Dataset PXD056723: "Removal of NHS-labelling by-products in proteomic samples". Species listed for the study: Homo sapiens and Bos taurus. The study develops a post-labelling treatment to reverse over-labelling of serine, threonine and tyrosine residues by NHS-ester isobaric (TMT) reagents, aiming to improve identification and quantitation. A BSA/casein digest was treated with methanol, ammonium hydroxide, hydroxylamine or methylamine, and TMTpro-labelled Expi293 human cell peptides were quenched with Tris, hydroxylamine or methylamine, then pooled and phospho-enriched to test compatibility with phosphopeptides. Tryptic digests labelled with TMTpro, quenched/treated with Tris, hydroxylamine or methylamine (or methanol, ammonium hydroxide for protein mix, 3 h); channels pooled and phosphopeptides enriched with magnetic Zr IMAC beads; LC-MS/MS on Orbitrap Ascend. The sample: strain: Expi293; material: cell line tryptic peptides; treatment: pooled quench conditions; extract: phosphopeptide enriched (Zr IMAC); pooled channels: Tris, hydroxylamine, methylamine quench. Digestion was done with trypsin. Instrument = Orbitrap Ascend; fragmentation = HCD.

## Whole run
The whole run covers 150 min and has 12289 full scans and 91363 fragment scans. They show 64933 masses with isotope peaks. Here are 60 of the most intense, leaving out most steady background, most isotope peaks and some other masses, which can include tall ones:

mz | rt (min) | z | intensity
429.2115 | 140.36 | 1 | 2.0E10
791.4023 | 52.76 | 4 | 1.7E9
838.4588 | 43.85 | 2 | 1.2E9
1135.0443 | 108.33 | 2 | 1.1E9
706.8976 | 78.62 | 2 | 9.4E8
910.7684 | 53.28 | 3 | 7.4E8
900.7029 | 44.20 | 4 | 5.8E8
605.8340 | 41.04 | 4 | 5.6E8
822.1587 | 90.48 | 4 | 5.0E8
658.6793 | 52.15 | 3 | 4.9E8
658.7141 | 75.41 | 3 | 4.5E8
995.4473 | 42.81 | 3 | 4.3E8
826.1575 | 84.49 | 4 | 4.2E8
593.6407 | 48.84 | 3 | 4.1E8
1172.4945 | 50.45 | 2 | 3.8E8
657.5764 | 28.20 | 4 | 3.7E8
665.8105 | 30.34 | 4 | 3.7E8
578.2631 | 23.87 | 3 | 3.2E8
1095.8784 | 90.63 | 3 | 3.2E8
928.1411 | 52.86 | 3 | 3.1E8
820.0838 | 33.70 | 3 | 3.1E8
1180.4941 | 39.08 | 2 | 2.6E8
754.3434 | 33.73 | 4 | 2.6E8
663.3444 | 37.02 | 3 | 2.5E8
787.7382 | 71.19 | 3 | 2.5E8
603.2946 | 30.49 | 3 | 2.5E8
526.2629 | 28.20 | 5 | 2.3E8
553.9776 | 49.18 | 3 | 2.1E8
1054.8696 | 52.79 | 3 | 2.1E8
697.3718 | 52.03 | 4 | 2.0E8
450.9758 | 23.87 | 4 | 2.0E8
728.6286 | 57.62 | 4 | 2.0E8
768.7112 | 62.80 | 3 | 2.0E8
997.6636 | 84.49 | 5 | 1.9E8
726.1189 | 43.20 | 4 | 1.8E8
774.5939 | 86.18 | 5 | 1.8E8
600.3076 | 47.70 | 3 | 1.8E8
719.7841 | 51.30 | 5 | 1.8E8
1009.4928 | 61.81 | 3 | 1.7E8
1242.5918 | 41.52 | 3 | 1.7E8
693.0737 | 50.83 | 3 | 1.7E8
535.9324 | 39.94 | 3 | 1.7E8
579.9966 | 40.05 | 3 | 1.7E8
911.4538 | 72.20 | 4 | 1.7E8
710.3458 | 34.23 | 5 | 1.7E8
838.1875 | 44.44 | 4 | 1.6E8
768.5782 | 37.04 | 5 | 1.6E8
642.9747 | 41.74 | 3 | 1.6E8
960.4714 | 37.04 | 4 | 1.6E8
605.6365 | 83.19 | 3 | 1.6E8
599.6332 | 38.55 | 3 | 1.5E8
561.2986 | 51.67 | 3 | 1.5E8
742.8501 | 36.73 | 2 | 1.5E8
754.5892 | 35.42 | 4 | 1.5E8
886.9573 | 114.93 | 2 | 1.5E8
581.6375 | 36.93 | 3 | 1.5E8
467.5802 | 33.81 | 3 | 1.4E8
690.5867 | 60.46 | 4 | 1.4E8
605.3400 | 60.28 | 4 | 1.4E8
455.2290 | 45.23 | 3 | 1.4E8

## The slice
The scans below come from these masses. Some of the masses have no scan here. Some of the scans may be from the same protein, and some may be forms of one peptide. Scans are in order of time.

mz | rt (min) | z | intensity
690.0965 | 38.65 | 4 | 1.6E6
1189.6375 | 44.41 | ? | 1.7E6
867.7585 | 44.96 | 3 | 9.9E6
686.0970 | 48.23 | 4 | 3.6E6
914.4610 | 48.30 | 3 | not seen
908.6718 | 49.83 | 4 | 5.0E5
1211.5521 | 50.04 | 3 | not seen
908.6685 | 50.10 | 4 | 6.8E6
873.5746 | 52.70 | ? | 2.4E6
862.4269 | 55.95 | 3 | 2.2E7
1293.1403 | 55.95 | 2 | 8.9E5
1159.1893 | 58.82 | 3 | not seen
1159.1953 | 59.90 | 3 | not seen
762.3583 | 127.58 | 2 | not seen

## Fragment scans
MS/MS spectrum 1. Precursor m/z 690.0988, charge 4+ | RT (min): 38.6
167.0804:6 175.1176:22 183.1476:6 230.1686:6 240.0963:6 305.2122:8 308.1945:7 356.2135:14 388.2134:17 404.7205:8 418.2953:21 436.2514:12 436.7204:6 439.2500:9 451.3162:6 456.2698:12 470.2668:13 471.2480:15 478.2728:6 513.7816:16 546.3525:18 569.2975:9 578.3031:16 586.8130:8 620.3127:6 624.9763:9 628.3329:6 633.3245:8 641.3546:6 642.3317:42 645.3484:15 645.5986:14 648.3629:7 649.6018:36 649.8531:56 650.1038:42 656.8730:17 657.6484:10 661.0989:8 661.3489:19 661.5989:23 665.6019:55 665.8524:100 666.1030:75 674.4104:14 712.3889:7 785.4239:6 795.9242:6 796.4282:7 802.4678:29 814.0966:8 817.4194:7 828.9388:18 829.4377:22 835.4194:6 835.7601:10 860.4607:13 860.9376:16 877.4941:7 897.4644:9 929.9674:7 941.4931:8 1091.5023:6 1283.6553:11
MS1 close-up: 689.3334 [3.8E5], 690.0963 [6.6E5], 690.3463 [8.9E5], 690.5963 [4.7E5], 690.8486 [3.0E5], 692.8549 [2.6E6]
Proposed peptide: [TMTpro]-LQQQHSEQPPLQPS[Phospho]PVM[Oxidation]TRR
Probability: 0.98
Protein: Torsin-1A-interacting protein 1 (TOR1AIP1, Q5JTV8)
Annotated peaks:
| m/z | ion |
|---|---|
| 175.1176 | y1 |
| 305.2122 | whole tag |
| 308.1945 | int. PPL |
| 356.2135 | y6-CH4SO 2+ |
| 388.2134 | y6 2+ |
| 418.2953 | b1 |
| 436.2514 | int. QPPL |
| 470.2668 | b5 2+ |
| 471.2480 | y8-H3PO4 2+ |
| 513.7816 | b6 2+ |
| 546.3525 | b2 |
| 569.2975 | b7-H2O 2+ |
| 578.3031 | b7 2+ |
| 633.3245 | b8-H2O 2+ |
| 642.3317 | b8 2+ |
| 665.6019 | precursor-H3PO4 4+ |
| 665.8524 | precursor-H3PO4 4+ isotope |
| 666.1030 | precursor-H3PO4 4+ 2nd isotope |
| 674.4104 | b3 |
| 795.9242 | b11 2+ |
| 796.4282 | b11 2+ isotope |
| 802.4678 | b4 |
| 817.4194 | y14-H3PO4 2+ |
| 860.9376 | y15-H3PO4 2+ |
| 941.4931 | y8-H3PO4 |
| 1283.6553 | b8 |

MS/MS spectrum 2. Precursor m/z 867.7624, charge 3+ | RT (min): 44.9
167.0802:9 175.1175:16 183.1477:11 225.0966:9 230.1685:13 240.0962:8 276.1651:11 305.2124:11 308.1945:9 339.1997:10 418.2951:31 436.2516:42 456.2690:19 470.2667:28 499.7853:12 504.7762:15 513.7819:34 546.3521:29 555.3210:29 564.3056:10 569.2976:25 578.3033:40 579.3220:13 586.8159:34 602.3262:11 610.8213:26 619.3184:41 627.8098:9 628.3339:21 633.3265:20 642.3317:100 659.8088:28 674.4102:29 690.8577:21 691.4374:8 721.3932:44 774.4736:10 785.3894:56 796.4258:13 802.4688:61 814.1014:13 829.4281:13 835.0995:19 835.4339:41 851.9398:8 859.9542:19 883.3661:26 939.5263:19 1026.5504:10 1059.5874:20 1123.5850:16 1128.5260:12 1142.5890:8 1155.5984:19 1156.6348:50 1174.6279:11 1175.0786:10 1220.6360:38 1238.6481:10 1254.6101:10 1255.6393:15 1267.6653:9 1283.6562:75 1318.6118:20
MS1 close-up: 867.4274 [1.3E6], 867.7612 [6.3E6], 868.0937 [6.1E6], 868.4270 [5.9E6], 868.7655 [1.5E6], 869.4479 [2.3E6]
Relative to scan 1, the neutral mass is about 156.10 Da lighter. Shared peaks include scan 1's b3, b4, b5 2+, b6 2+, b7 2+, b8, b8 2+ and y1.
Proposed peptide: [TMTpro]-LQQQHSEQPPLQPS[Phospho]PVM[Oxidation]TR
Probability: 0.99
Protein: Torsin-1A-interacting protein 1 (TOR1AIP1, Q5JTV8)
Annotated peaks:
| m/z | ion |
|---|---|
| 175.1175 | y1 |
| 225.0966 | int. HS |
| 276.1651 | y2 |
| 305.2124 | whole tag |
| 308.1945 | int. PPL |
| 339.1997 | int. PLQ |
| 418.2951 | b1 |
| 436.2516 | int. QPPL |
| 470.2667 | b5 2+ |
| 504.7762 | b6-H2O 2+ |
| 513.7819 | b6 2+ |
| 546.3521 | b2 |
| 555.3210 | y5-CH4SO |
| 569.2976 | b7-H2O 2+ |
| 578.3033 | b7 2+ |
| 610.8213 | y11-H3PO4 2+ |
| 619.3184 | y5 |
| 627.8098 | y11-CH4SO 2+ |
| 633.3265 | b8-H2O 2+ |
| 642.3317 | b8 2+ |
| 659.8088 | y11 2+ |
| 674.4102 | b3 |
| 690.8577 | b9 2+ |
| 774.4736 | a4 |
| 785.3894 | y7-H3PO4 |
| 802.4688 | b4 |
| 835.0995 | precursor-H3PO4 3+ |
| 835.4339 | precursor-H3PO4 3+ isotope |
| 859.9542 | b12 2+ |
| 883.3661 | y7 |
| 939.5263 | b5 |
| 1026.5504 | b6 |
| 1123.5850 | y10-H3PO4 |
| 1155.5984 | b7 |
| 1220.6360 | y11-H3PO4 |
| 1254.6101 | y11-CH4SO |
| 1283.6562 | b8 |
| 1318.6118 | y11 |

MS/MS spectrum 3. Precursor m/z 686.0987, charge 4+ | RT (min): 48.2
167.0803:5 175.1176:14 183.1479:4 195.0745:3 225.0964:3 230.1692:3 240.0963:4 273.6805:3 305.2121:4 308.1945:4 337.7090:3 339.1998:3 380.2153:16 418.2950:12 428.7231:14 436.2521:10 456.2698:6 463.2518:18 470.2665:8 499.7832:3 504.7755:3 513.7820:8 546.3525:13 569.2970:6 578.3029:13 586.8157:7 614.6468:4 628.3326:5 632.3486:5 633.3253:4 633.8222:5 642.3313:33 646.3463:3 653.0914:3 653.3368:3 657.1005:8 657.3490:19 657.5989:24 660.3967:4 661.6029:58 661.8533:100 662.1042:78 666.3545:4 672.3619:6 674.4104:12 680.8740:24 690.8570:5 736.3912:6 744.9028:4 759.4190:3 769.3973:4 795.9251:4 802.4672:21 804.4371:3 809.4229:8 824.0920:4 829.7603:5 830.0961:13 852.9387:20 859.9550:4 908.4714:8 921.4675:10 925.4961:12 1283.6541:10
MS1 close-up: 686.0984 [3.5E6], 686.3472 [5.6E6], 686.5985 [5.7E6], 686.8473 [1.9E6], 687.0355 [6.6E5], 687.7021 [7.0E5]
Relative to scan 1, the neutral mass is about 16.00 Da lighter. Shared peaks include scan 1's b4, b5 2+, b6 2+, b7 2+, b8, b8 2+, b11 2+ and y1. Shifted by that mass, divided by the ion's charge: scan 1's y6 2+ to 380.2153.
Proposed peptide: [TMTpro]-LQQQHSEQPPLQPS[Phospho]PVMTRR
Probability: 0.99
Protein: Torsin-1A-interacting protein 1 (TOR1AIP1, Q5JTV8)
Annotated peaks:
| m/z | ion |
|---|---|
| 175.1176 | y1 |
| 225.0964 | int. HS |
| 305.2121 | whole tag |
| 308.1945 | int. PPL |
| 339.1998 | int. PLQ |
| 380.2153 | y6 2+ |
| 418.2950 | b1 |
| 436.2521 | int. QPPL |
| 463.2518 | y8-H3PO4 2+ |
| 470.2665 | b5 2+ |
| 504.7755 | b6-H2O 2+ |
| 513.7820 | b6 2+ |
| 546.3525 | b2 |
| 569.2970 | b7-H2O 2+ |
| 578.3029 | b7 2+ |
| 632.3486 | y11-H3PO4 2+ |
| 633.3253 | b8-H2O 2+ |
| 633.8222 | b8-NH3 2+ |
| 642.3313 | b8 2+ |
| 661.6029 | precursor-H3PO4 4+ |
| 661.8533 | precursor-H3PO4 4+ isotope |
| 662.1042 | precursor-H3PO4 4+ 2nd isotope |
| 674.4104 | b3 |
| 680.8740 | y12-H3PO4 2+ |
| 690.8570 | b9 2+ |
| 744.9028 | y13-H3PO4 2+ |
| 759.4190 | y6 |
| 795.9251 | b11 2+ |
| 802.4672 | b4 |
| 809.4229 | y14-H3PO4 2+ |
| 852.9387 | y15-H3PO4 2+ |
| 859.9550 | b12 2+ |
| 908.4714 | b13 2+ |
| 921.4675 | y16-H3PO4 2+ |
| 925.4961 | y8-H3PO4 |
| 1283.6541 | b8 |

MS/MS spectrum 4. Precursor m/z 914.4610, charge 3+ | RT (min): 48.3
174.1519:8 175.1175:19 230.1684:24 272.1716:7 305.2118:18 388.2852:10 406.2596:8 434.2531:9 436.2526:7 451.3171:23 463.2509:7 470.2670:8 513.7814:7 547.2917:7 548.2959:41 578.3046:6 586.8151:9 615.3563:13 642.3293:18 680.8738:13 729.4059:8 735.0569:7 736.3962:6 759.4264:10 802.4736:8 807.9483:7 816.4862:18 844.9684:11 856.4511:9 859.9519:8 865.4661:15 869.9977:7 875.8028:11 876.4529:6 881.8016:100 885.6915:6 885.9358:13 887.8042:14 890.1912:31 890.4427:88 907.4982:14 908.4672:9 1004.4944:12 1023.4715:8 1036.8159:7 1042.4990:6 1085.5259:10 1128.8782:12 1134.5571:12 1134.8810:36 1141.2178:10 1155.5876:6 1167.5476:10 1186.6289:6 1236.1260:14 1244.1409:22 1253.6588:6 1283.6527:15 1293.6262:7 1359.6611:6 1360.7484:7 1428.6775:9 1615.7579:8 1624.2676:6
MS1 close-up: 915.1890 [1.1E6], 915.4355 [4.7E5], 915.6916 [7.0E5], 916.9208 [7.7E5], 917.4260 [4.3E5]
Same neutral mass as scan 3, in a different charge state and at about the same time. Recurring here: that scan's b5 2+, b6 2+, b7 2+, b8, b8 2+, b12 2+, y1 and y6.
Proposed peptide: [TMTpro]-LQQQHSEQPPLQPS[Phospho]PVMTRR
Probability: 0.85
Competing matches: none of these (0.15)
Protein: Torsin-1A-interacting protein 1 (TOR1AIP1, Q5JTV8)
Annotated peaks:
| m/z | ion |
|---|---|
| 175.1175 | y1 |
| 305.2118 | whole tag |
| 436.2526 | int. QPPL |
| 463.2509 | y8-H3PO4 2+ |
| 470.2670 | b5 2+ |
| 513.7814 | b6 2+ |
| 578.3046 | b7 2+ |
| 642.3293 | b8 2+ |
| 680.8738 | y12-H3PO4 2+ |
| 759.4264 | y6 |
| 802.4736 | b4 |
| 859.9519 | b12 2+ |
| 881.8016 | precursor-H3PO4 3+ |
| 908.4672 | precursor-H2O 3+ |
| 1023.4715 | y8 |
| 1155.5876 | b7 |
| 1283.6527 | b8 |
| 1360.7484 | y12-H3PO4 |

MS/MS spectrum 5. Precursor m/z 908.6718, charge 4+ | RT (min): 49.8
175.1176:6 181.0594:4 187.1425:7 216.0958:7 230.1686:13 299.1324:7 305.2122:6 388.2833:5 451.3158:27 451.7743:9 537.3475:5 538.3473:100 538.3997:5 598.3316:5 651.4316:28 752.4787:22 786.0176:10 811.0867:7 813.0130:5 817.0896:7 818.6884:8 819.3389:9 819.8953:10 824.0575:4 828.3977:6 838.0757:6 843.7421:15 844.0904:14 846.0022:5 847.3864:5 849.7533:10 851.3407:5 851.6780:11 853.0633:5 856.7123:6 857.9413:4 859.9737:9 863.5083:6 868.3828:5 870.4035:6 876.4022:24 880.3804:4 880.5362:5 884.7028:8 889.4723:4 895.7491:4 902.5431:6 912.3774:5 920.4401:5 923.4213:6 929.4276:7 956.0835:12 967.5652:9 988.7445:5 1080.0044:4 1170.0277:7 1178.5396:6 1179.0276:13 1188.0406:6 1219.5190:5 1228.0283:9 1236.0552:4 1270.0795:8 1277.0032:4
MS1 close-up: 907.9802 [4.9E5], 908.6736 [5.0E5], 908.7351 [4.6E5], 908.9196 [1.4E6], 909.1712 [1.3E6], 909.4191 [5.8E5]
Proposed peptide: [TMTpro]-RGLRDSHS[Phospho]S[Phospho]EEDEASSQTDLSQTISK[TMTpro]
Probability: 0.15
Competing matches: [TMTpro]-RGLRDSHSS[Phospho]EEDEAS[Phospho]SQTDLSQTISK[TMTpro] (0.10); [TMTpro]-RGLRDSHS[Phospho]SEEDEAS[Phospho]SQTDLSQTISK[TMTpro] (0.05); [TMTpro]-RGLRDSHS[Phospho]SEEDEASSQTDLS[Phospho]QTISK[TMTpro] (0.05); none of these (0.65)
The doubt is over which residue is modified.
Protein: Torsin-1A-interacting protein 1 (TOR1AIP1, Q5JTV8), if the peptide is right
Annotated peaks, assuming the first:
| m/z | ion |
|---|---|
| 305.2122 | whole tag |
| 451.3158 | y1 |
| 451.7743 | b5 2+ |
| 538.3473 | y2 |
| 598.3316 | b8-H3PO4 2+ |
| 651.4316 | y3 |
| 752.4787 | y4 |
| 851.3407 | b19 3+ |
| 851.6780 | b19 3+ isotope |
| 863.5083 | y5-NH3 |
| 868.3828 | b12-H3PO4 2+ |
| 880.5362 | y5 |
| 902.5431 | b5 |
| 967.5652 | y6 |
| 1170.0277 | y18 2+ |

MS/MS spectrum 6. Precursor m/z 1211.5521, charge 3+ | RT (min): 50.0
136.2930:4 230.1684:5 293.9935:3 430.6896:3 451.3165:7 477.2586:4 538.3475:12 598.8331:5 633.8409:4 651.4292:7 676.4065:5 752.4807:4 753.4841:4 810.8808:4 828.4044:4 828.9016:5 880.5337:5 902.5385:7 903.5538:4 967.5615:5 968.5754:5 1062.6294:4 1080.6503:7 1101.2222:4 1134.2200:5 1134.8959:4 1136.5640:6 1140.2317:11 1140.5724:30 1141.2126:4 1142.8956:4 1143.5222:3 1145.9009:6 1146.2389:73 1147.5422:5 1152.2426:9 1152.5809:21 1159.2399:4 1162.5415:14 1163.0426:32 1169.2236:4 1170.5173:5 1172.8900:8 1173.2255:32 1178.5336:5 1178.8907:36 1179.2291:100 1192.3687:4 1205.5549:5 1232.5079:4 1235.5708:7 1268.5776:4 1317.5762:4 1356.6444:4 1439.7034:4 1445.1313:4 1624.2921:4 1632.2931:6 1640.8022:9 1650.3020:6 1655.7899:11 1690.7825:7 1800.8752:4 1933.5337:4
Proposed peptide: [TMTpro]-RGLRDSHSS[Phospho]EEDEAS[Phospho]SQTDLSQTISK[TMTpro] as its M+1 isotope
Probability: 0.15
Competing matches: [TMTpro]-RGLRDSHSS[Phospho]EEDEASS[Phospho]QTDLSQTISK[TMTpro] as its M+1 isotope (0.15); [TMTpro]-RGLRDSHS[Phospho]SEEDEAS[Phospho]SQTDLSQTISK[TMTpro] as its M+1 isotope (0.10); [TMTpro]-RGLRDSHS[Phospho]SEEDEASS[Phospho]QTDLSQTISK[TMTpro] as its M+1 isotope (0.10); none of these (0.50)
The doubt is over which residue is modified.
Protein: Torsin-1A-interacting protein 1 (TOR1AIP1, Q5JTV8), if the peptide is right
Annotated peaks, assuming the first:
| m/z | ion |
|---|---|
| 451.3165 | y1 |
| 538.3475 | y2 |
| 651.4292 | y3 |
| 752.4807 | y4 |
| 753.4841 | y4 isotope |
| 828.4044 | b12-H3PO4 2+ |
| 828.9016 | b12-H3PO4 2+ isotope |
| 880.5337 | y5 |
| 902.5385 | b5 |
| 967.5615 | y6 |
| 1062.6294 | y7-H2O |
| 1080.6503 | y7 |
| 1205.5549 | precursor-NH3 3+ |
| 1655.7899 | b12-H3PO4 |

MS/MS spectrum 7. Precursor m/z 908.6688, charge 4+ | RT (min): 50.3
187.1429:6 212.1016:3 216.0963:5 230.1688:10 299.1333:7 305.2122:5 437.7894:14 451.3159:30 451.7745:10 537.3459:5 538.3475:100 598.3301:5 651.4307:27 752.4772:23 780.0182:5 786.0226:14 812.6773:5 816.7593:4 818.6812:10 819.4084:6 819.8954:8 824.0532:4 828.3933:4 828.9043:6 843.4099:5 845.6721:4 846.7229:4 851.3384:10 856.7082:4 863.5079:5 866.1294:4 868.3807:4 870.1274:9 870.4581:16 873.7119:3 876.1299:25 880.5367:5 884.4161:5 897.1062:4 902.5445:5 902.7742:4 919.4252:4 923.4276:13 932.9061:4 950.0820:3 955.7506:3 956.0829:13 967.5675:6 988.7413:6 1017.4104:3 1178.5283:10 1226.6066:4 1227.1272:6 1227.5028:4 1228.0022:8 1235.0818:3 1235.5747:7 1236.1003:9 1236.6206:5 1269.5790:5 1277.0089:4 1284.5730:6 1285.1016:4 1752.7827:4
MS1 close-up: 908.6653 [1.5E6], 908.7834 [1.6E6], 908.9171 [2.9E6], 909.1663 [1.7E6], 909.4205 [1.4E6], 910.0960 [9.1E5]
Proposed peptide: [TMTpro]-RGLRDSHS[Phospho]S[Phospho]EEDEASSQTDLSQTISK[TMTpro]
Probability: 0.35
Competing matches: [TMTpro]-RGLRDS[Phospho]HS[Phospho]SEEDEASSQTDLSQTISK[TMTpro] (0.25); [TMTpro]-RGLRDS[Phospho]HSS[Phospho]EEDEASSQTDLSQTISK[TMTpro] (0.25); none of these (0.15)
The doubt is over which residue is modified.
Protein: Torsin-1A-interacting protein 1 (TOR1AIP1, Q5JTV8)
Annotated peaks, assuming the first:
| m/z | ion |
|---|---|
| 216.0963 | int. SQ |
| 305.2122 | whole tag |
| 451.3159 | y1 |
| 451.7745 | b5 2+ |
| 538.3475 | y2 |
| 598.3301 | b8-H3PO4 2+ |
| 651.4307 | y3 |
| 752.4772 | y4 |
| 851.3384 | b19 3+ |
| 863.5079 | y5-NH3 |
| 868.3807 | b12-H3PO4 2+ |
| 880.5367 | y5 |
| 902.5445 | b5 |
| 932.9061 | b13-H3PO4 2+ |
| 967.5675 | y6 |
| 1017.4104 | b14 2+ |

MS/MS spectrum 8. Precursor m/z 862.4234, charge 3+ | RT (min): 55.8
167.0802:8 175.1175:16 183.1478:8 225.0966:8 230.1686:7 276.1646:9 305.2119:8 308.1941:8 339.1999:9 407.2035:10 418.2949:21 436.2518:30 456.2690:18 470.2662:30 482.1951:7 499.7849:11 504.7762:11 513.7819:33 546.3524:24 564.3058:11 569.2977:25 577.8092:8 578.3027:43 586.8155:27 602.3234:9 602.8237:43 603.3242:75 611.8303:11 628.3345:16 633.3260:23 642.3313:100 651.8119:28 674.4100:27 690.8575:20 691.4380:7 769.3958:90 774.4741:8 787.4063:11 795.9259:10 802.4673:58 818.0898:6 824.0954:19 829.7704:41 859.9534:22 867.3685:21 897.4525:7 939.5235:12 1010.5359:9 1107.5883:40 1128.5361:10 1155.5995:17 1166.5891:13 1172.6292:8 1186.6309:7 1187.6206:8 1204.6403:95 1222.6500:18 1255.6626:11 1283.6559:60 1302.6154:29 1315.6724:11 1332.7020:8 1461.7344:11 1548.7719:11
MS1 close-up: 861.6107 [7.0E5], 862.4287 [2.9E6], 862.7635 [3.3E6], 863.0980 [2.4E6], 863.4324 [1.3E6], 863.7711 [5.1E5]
Relative to scan 2, this peptide measures about 16.02 Da lighter. The peaks in common include that scan's b7, b7 2+, b8, b8 2+, b9 2+, b12 2+, y1 and y2. Shifted by that mass, divided by the ion's charge: that scan's y7 to 867.3685, y11 to 1302.6154, y11 2+ to 651.8119.
Proposed peptide: [TMTpro]-LQQQHSEQPPLQPS[Phospho]PVMTR
Probability: 0.99
Protein: Torsin-1A-interacting protein 1 (TOR1AIP1, Q5JTV8)
Annotated peaks:
| m/z | ion |
|---|---|
| 175.1175 | y1 |
| 225.0966 | int. HS |
| 276.1646 | y2 |
| 305.2119 | whole tag |
| 308.1941 | int. PPL |
| 339.1999 | int. PLQ |
| 407.2035 | y3 |
| 418.2949 | b1 |
| 436.2518 | int. QPPL |
| 470.2662 | b5 2+ |
| 482.1951 | int. QHSE |
| 504.7762 | b6-H2O 2+ |
| 513.7819 | b6 2+ |
| 546.3524 | b2 |
| 569.2977 | b7-H2O 2+ |
| 578.3027 | b7 2+ |
| 602.8237 | y11-H3PO4 2+ |
| 603.3242 | y5 |
| 633.3260 | b8-H2O 2+ |
| 642.3313 | b8 2+ |
| 651.8119 | y11 2+ |
| 674.4100 | b3 |
| 690.8575 | b9 2+ |
| 769.3958 | y7-H3PO4 |
| 774.4741 | a4 |
| 787.4063 | b11-NH3 2+ |
| 795.9259 | b11 2+ |
| 802.4673 | b4 |
| 829.7704 | precursor-H3PO4 3+ |
| 859.9534 | b12 2+ |
| 867.3685 | y7 |
| 897.4525 | y8-H3PO4 |
| 939.5235 | b5 |
| 1010.5359 | y9-H3PO4 |
| 1107.5883 | y10-H3PO4 |
| 1155.5995 | b7 |
| 1204.6403 | y11-H3PO4 |
| 1255.6626 | a8 |
| 1283.6559 | b8 |
| 1302.6154 | y11 |
| 1332.7020 | y12-H3PO4 |
| 1461.7344 | y13-H3PO4 |
| 1548.7719 | y14-H3PO4 |

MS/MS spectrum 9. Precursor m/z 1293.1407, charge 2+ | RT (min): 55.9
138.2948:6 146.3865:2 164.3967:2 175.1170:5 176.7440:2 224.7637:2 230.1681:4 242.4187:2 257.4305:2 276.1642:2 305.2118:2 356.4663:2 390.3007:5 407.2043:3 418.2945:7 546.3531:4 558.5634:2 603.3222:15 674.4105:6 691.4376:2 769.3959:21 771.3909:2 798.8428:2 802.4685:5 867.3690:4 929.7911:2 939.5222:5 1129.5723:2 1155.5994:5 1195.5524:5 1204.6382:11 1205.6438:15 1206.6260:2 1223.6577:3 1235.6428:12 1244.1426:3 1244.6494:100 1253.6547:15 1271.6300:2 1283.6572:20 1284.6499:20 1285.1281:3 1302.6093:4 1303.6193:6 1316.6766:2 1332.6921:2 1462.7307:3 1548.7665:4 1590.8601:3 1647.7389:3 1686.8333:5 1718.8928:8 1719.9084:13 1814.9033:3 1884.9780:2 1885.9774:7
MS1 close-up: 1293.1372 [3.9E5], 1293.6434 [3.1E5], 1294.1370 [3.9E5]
Same neutral mass as scan 8, in a different charge state and at about the same time. Shared peaks include that scan's b7, b8, y1, y2, y3, y5, y7 and y11.
Proposed peptide: [TMTpro]-LQQQHSEQPPLQPS[Phospho]PVMTR
Probability: 0.99
Protein: Torsin-1A-interacting protein 1 (TOR1AIP1, Q5JTV8)
Annotated peaks:
| m/z | ion |
|---|---|
| 175.1170 | y1 |
| 276.1642 | y2 |
| 305.2118 | whole tag |
| 390.3007 | a1 |
| 407.2043 | y3 |
| 418.2945 | b1 |
| 546.3531 | b2 |
| 603.3222 | y5 |
| 674.4105 | b3 |
| 769.3959 | y7-H3PO4 |
| 802.4685 | b4 |
| 867.3690 | y7 |
| 939.5222 | b5 |
| 1155.5994 | b7 |
| 1204.6382 | y11-H3PO4 |
| 1205.6438 | y11-H3PO4 isotope |
| 1244.1426 | precursor-H3PO4 2+ |
| 1283.6572 | b8 |
| 1284.6499 | b8 isotope |
| 1302.6093 | y11 |
| 1303.6193 | y11 isotope |
| 1332.6921 | y12-H3PO4 |
| 1548.7665 | y14-H3PO4 |
| 1718.8928 | b12 |
| 1719.9084 | b12 isotope |
| 1884.9780 | b14-H3PO4 |

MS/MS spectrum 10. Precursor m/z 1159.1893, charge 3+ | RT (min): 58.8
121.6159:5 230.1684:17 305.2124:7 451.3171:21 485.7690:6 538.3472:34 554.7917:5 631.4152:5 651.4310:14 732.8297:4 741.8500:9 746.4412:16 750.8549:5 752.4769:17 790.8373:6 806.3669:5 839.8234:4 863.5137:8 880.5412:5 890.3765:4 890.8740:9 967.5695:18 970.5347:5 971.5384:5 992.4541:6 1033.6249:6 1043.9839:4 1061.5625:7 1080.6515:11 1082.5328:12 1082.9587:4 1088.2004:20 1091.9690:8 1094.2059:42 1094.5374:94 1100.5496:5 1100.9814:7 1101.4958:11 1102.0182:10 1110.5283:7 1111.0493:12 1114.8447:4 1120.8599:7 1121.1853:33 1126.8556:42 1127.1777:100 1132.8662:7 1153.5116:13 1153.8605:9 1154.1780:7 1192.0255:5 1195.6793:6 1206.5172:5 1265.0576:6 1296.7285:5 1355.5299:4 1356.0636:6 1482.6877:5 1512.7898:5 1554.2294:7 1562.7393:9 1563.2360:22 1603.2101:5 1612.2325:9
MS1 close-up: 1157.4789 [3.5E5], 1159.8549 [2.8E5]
Proposed peptide: [TMTpro]-GLRDSHS[Phospho]S[Phospho]EEDEASSQTDLSQTISK[TMTpro]
Probability: 0.85
Competing matches: [TMTpro]-GLRDSHSSEEDEAS[Phospho]S[Phospho]QTDLSQTISK[TMTpro] (0.05)
The doubt is over which residue is modified.
Protein: Torsin-1A-interacting protein 1 (TOR1AIP1, Q5JTV8)
Annotated peaks, assuming the first:
| m/z | ion |
|---|---|
| 305.2124 | whole tag |
| 451.3171 | y1 |
| 485.7690 | b6 2+ |
| 538.3472 | y2 |
| 631.4152 | b3 |
| 651.4310 | y3 |
| 732.8297 | b10-H3PO4 2+ |
| 746.4412 | b4 |
| 752.4769 | y4 |
| 863.5137 | y5-NH3 |
| 880.5412 | y5 |
| 890.3765 | b13-H3PO4 2+ |
| 890.8740 | b13-H3PO4 2+ isotope |
| 967.5695 | y6 |
| 970.5347 | b6 |
| 971.5384 | b6 isotope |
| 1080.6515 | y7 |
| 1091.9690 | b17-H3PO4 2+ |
| 1153.5116 | precursor-NH3 3+ |
| 1195.6793 | y8 |
| 1296.7285 | y9 |

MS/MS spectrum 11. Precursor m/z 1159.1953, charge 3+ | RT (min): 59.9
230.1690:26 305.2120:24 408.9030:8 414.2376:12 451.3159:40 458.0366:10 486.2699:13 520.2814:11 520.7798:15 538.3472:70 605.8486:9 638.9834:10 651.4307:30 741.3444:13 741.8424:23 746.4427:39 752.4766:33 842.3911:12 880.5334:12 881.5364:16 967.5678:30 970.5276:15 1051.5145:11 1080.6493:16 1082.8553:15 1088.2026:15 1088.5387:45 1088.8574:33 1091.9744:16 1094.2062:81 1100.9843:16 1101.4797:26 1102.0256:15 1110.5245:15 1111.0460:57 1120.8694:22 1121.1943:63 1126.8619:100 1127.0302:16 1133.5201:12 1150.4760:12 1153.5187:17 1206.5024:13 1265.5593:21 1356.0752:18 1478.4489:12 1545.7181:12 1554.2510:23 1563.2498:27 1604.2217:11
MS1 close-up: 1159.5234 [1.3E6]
Proposed peptide: [TMTpro]-GLRDSHS[Phospho]S[Phospho]EEDEASSQTDLSQTISK[TMTpro]
Probability: 0.25
Competing matches: [TMTpro]-GLRDSHS[Phospho]SEEDEAS[Phospho]SQTDLSQTISK[TMTpro] (0.20); [TMTpro]-GLRDSHS[Phospho]SEEDEASS[Phospho]QTDLSQTISK[TMTpro] (0.20); [TMTpro]-GLRDSHS[Phospho]SEEDEASSQT[Phospho]DLSQTISK[TMTpro] (0.05); none of these (0.30)
The doubt is over which residue is modified.
Protein: Torsin-1A-interacting protein 1 (TOR1AIP1, Q5JTV8), if the peptide is right
Annotated peaks, assuming the first:
| m/z | ion |
|---|---|
| 305.2120 | whole tag |
| 451.3159 | y1 |
| 520.2814 | b7-H3PO4 2+ |
| 538.3472 | y2 |
| 651.4307 | y3 |
| 746.4427 | b4 |
| 752.4766 | y4 |
| 880.5334 | y5 |
| 967.5678 | y6 |
| 970.5276 | b6 |
| 1080.6493 | y7 |
| 1153.5187 | precursor-NH3 3+ |

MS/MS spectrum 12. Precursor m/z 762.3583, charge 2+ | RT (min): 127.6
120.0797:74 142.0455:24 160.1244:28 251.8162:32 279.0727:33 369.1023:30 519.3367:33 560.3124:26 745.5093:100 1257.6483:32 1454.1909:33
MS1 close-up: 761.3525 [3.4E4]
Proposed peptide: [TMTpro]-TLLLSS[Phospho]DDEF
Probability: 0.45
Competing matches: [TMTpro]-TLLLS[Phospho]SDDEF (0.15); none of these (0.40)
The doubt is over which residue is modified.
Protein: Transmembrane protein 184B (TMEM184B, Q9Y519), if the peptide is right
Annotated peaks, assuming the first:
| m/z | ion |
|---|---|
| 120.0797 | imm. F |
| 519.3367 | b2 |
| 745.5093 | b4 |

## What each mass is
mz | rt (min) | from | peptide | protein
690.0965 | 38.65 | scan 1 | [TMTpro]-LQQQHSEQPPLQPS[Phospho]PVM[Oxidation]TRR | TOR1AIP1
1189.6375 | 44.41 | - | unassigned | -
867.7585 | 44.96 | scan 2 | [TMTpro]-LQQQHSEQPPLQPS[Phospho]PVM[Oxidation]TR | TOR1AIP1
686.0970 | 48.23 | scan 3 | [TMTpro]-LQQQHSEQPPLQPS[Phospho]PVMTRR | TOR1AIP1
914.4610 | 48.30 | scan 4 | [TMTpro]-LQQQHSEQPPLQPS[Phospho]PVMTRR | TOR1AIP1
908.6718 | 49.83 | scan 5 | [TMTpro]-RGLRDSHS[Phospho]S[Phospho]EEDEASSQTDLSQTISK[TMTpro] (only a guess) | TOR1AIP1, if the peptide is right
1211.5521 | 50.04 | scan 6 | [TMTpro]-RGLRDSHSS[Phospho]EEDEAS[Phospho]SQTDLSQTISK[TMTpro] as its M+1 isotope (only a guess) | TOR1AIP1, if the peptide is right
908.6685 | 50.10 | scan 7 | [TMTpro]-RGLRDSHS[Phospho]S[Phospho]EEDEASSQTDLSQTISK[TMTpro] (site uncertain) | TOR1AIP1
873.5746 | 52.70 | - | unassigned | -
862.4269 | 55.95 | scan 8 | [TMTpro]-LQQQHSEQPPLQPS[Phospho]PVMTR | TOR1AIP1
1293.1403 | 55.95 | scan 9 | [TMTpro]-LQQQHSEQPPLQPS[Phospho]PVMTR | TOR1AIP1
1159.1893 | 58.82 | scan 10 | [TMTpro]-GLRDSHS[Phospho]S[Phospho]EEDEASSQTDLSQTISK[TMTpro] (site uncertain) | TOR1AIP1
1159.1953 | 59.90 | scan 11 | [TMTpro]-GLRDSHS[Phospho]S[Phospho]EEDEASSQTDLSQTISK[TMTpro] (only a guess) | TOR1AIP1, if the peptide is right
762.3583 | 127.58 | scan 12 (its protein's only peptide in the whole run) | [TMTpro]-TLLLSS[Phospho]DDEF (only a guess) | TMEM184B, if the peptide is right (rests on one peptide)

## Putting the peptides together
- Scans 1, 2, 3, 4, 7, 8, 9 and 10: 4 peptides of Torsin-1A-interacting protein 1 (TOR1AIP1, Q5JTV8). These scans cover residues 130-174 of its 583 residues. Scans 5, 6 and 11 may belong here too.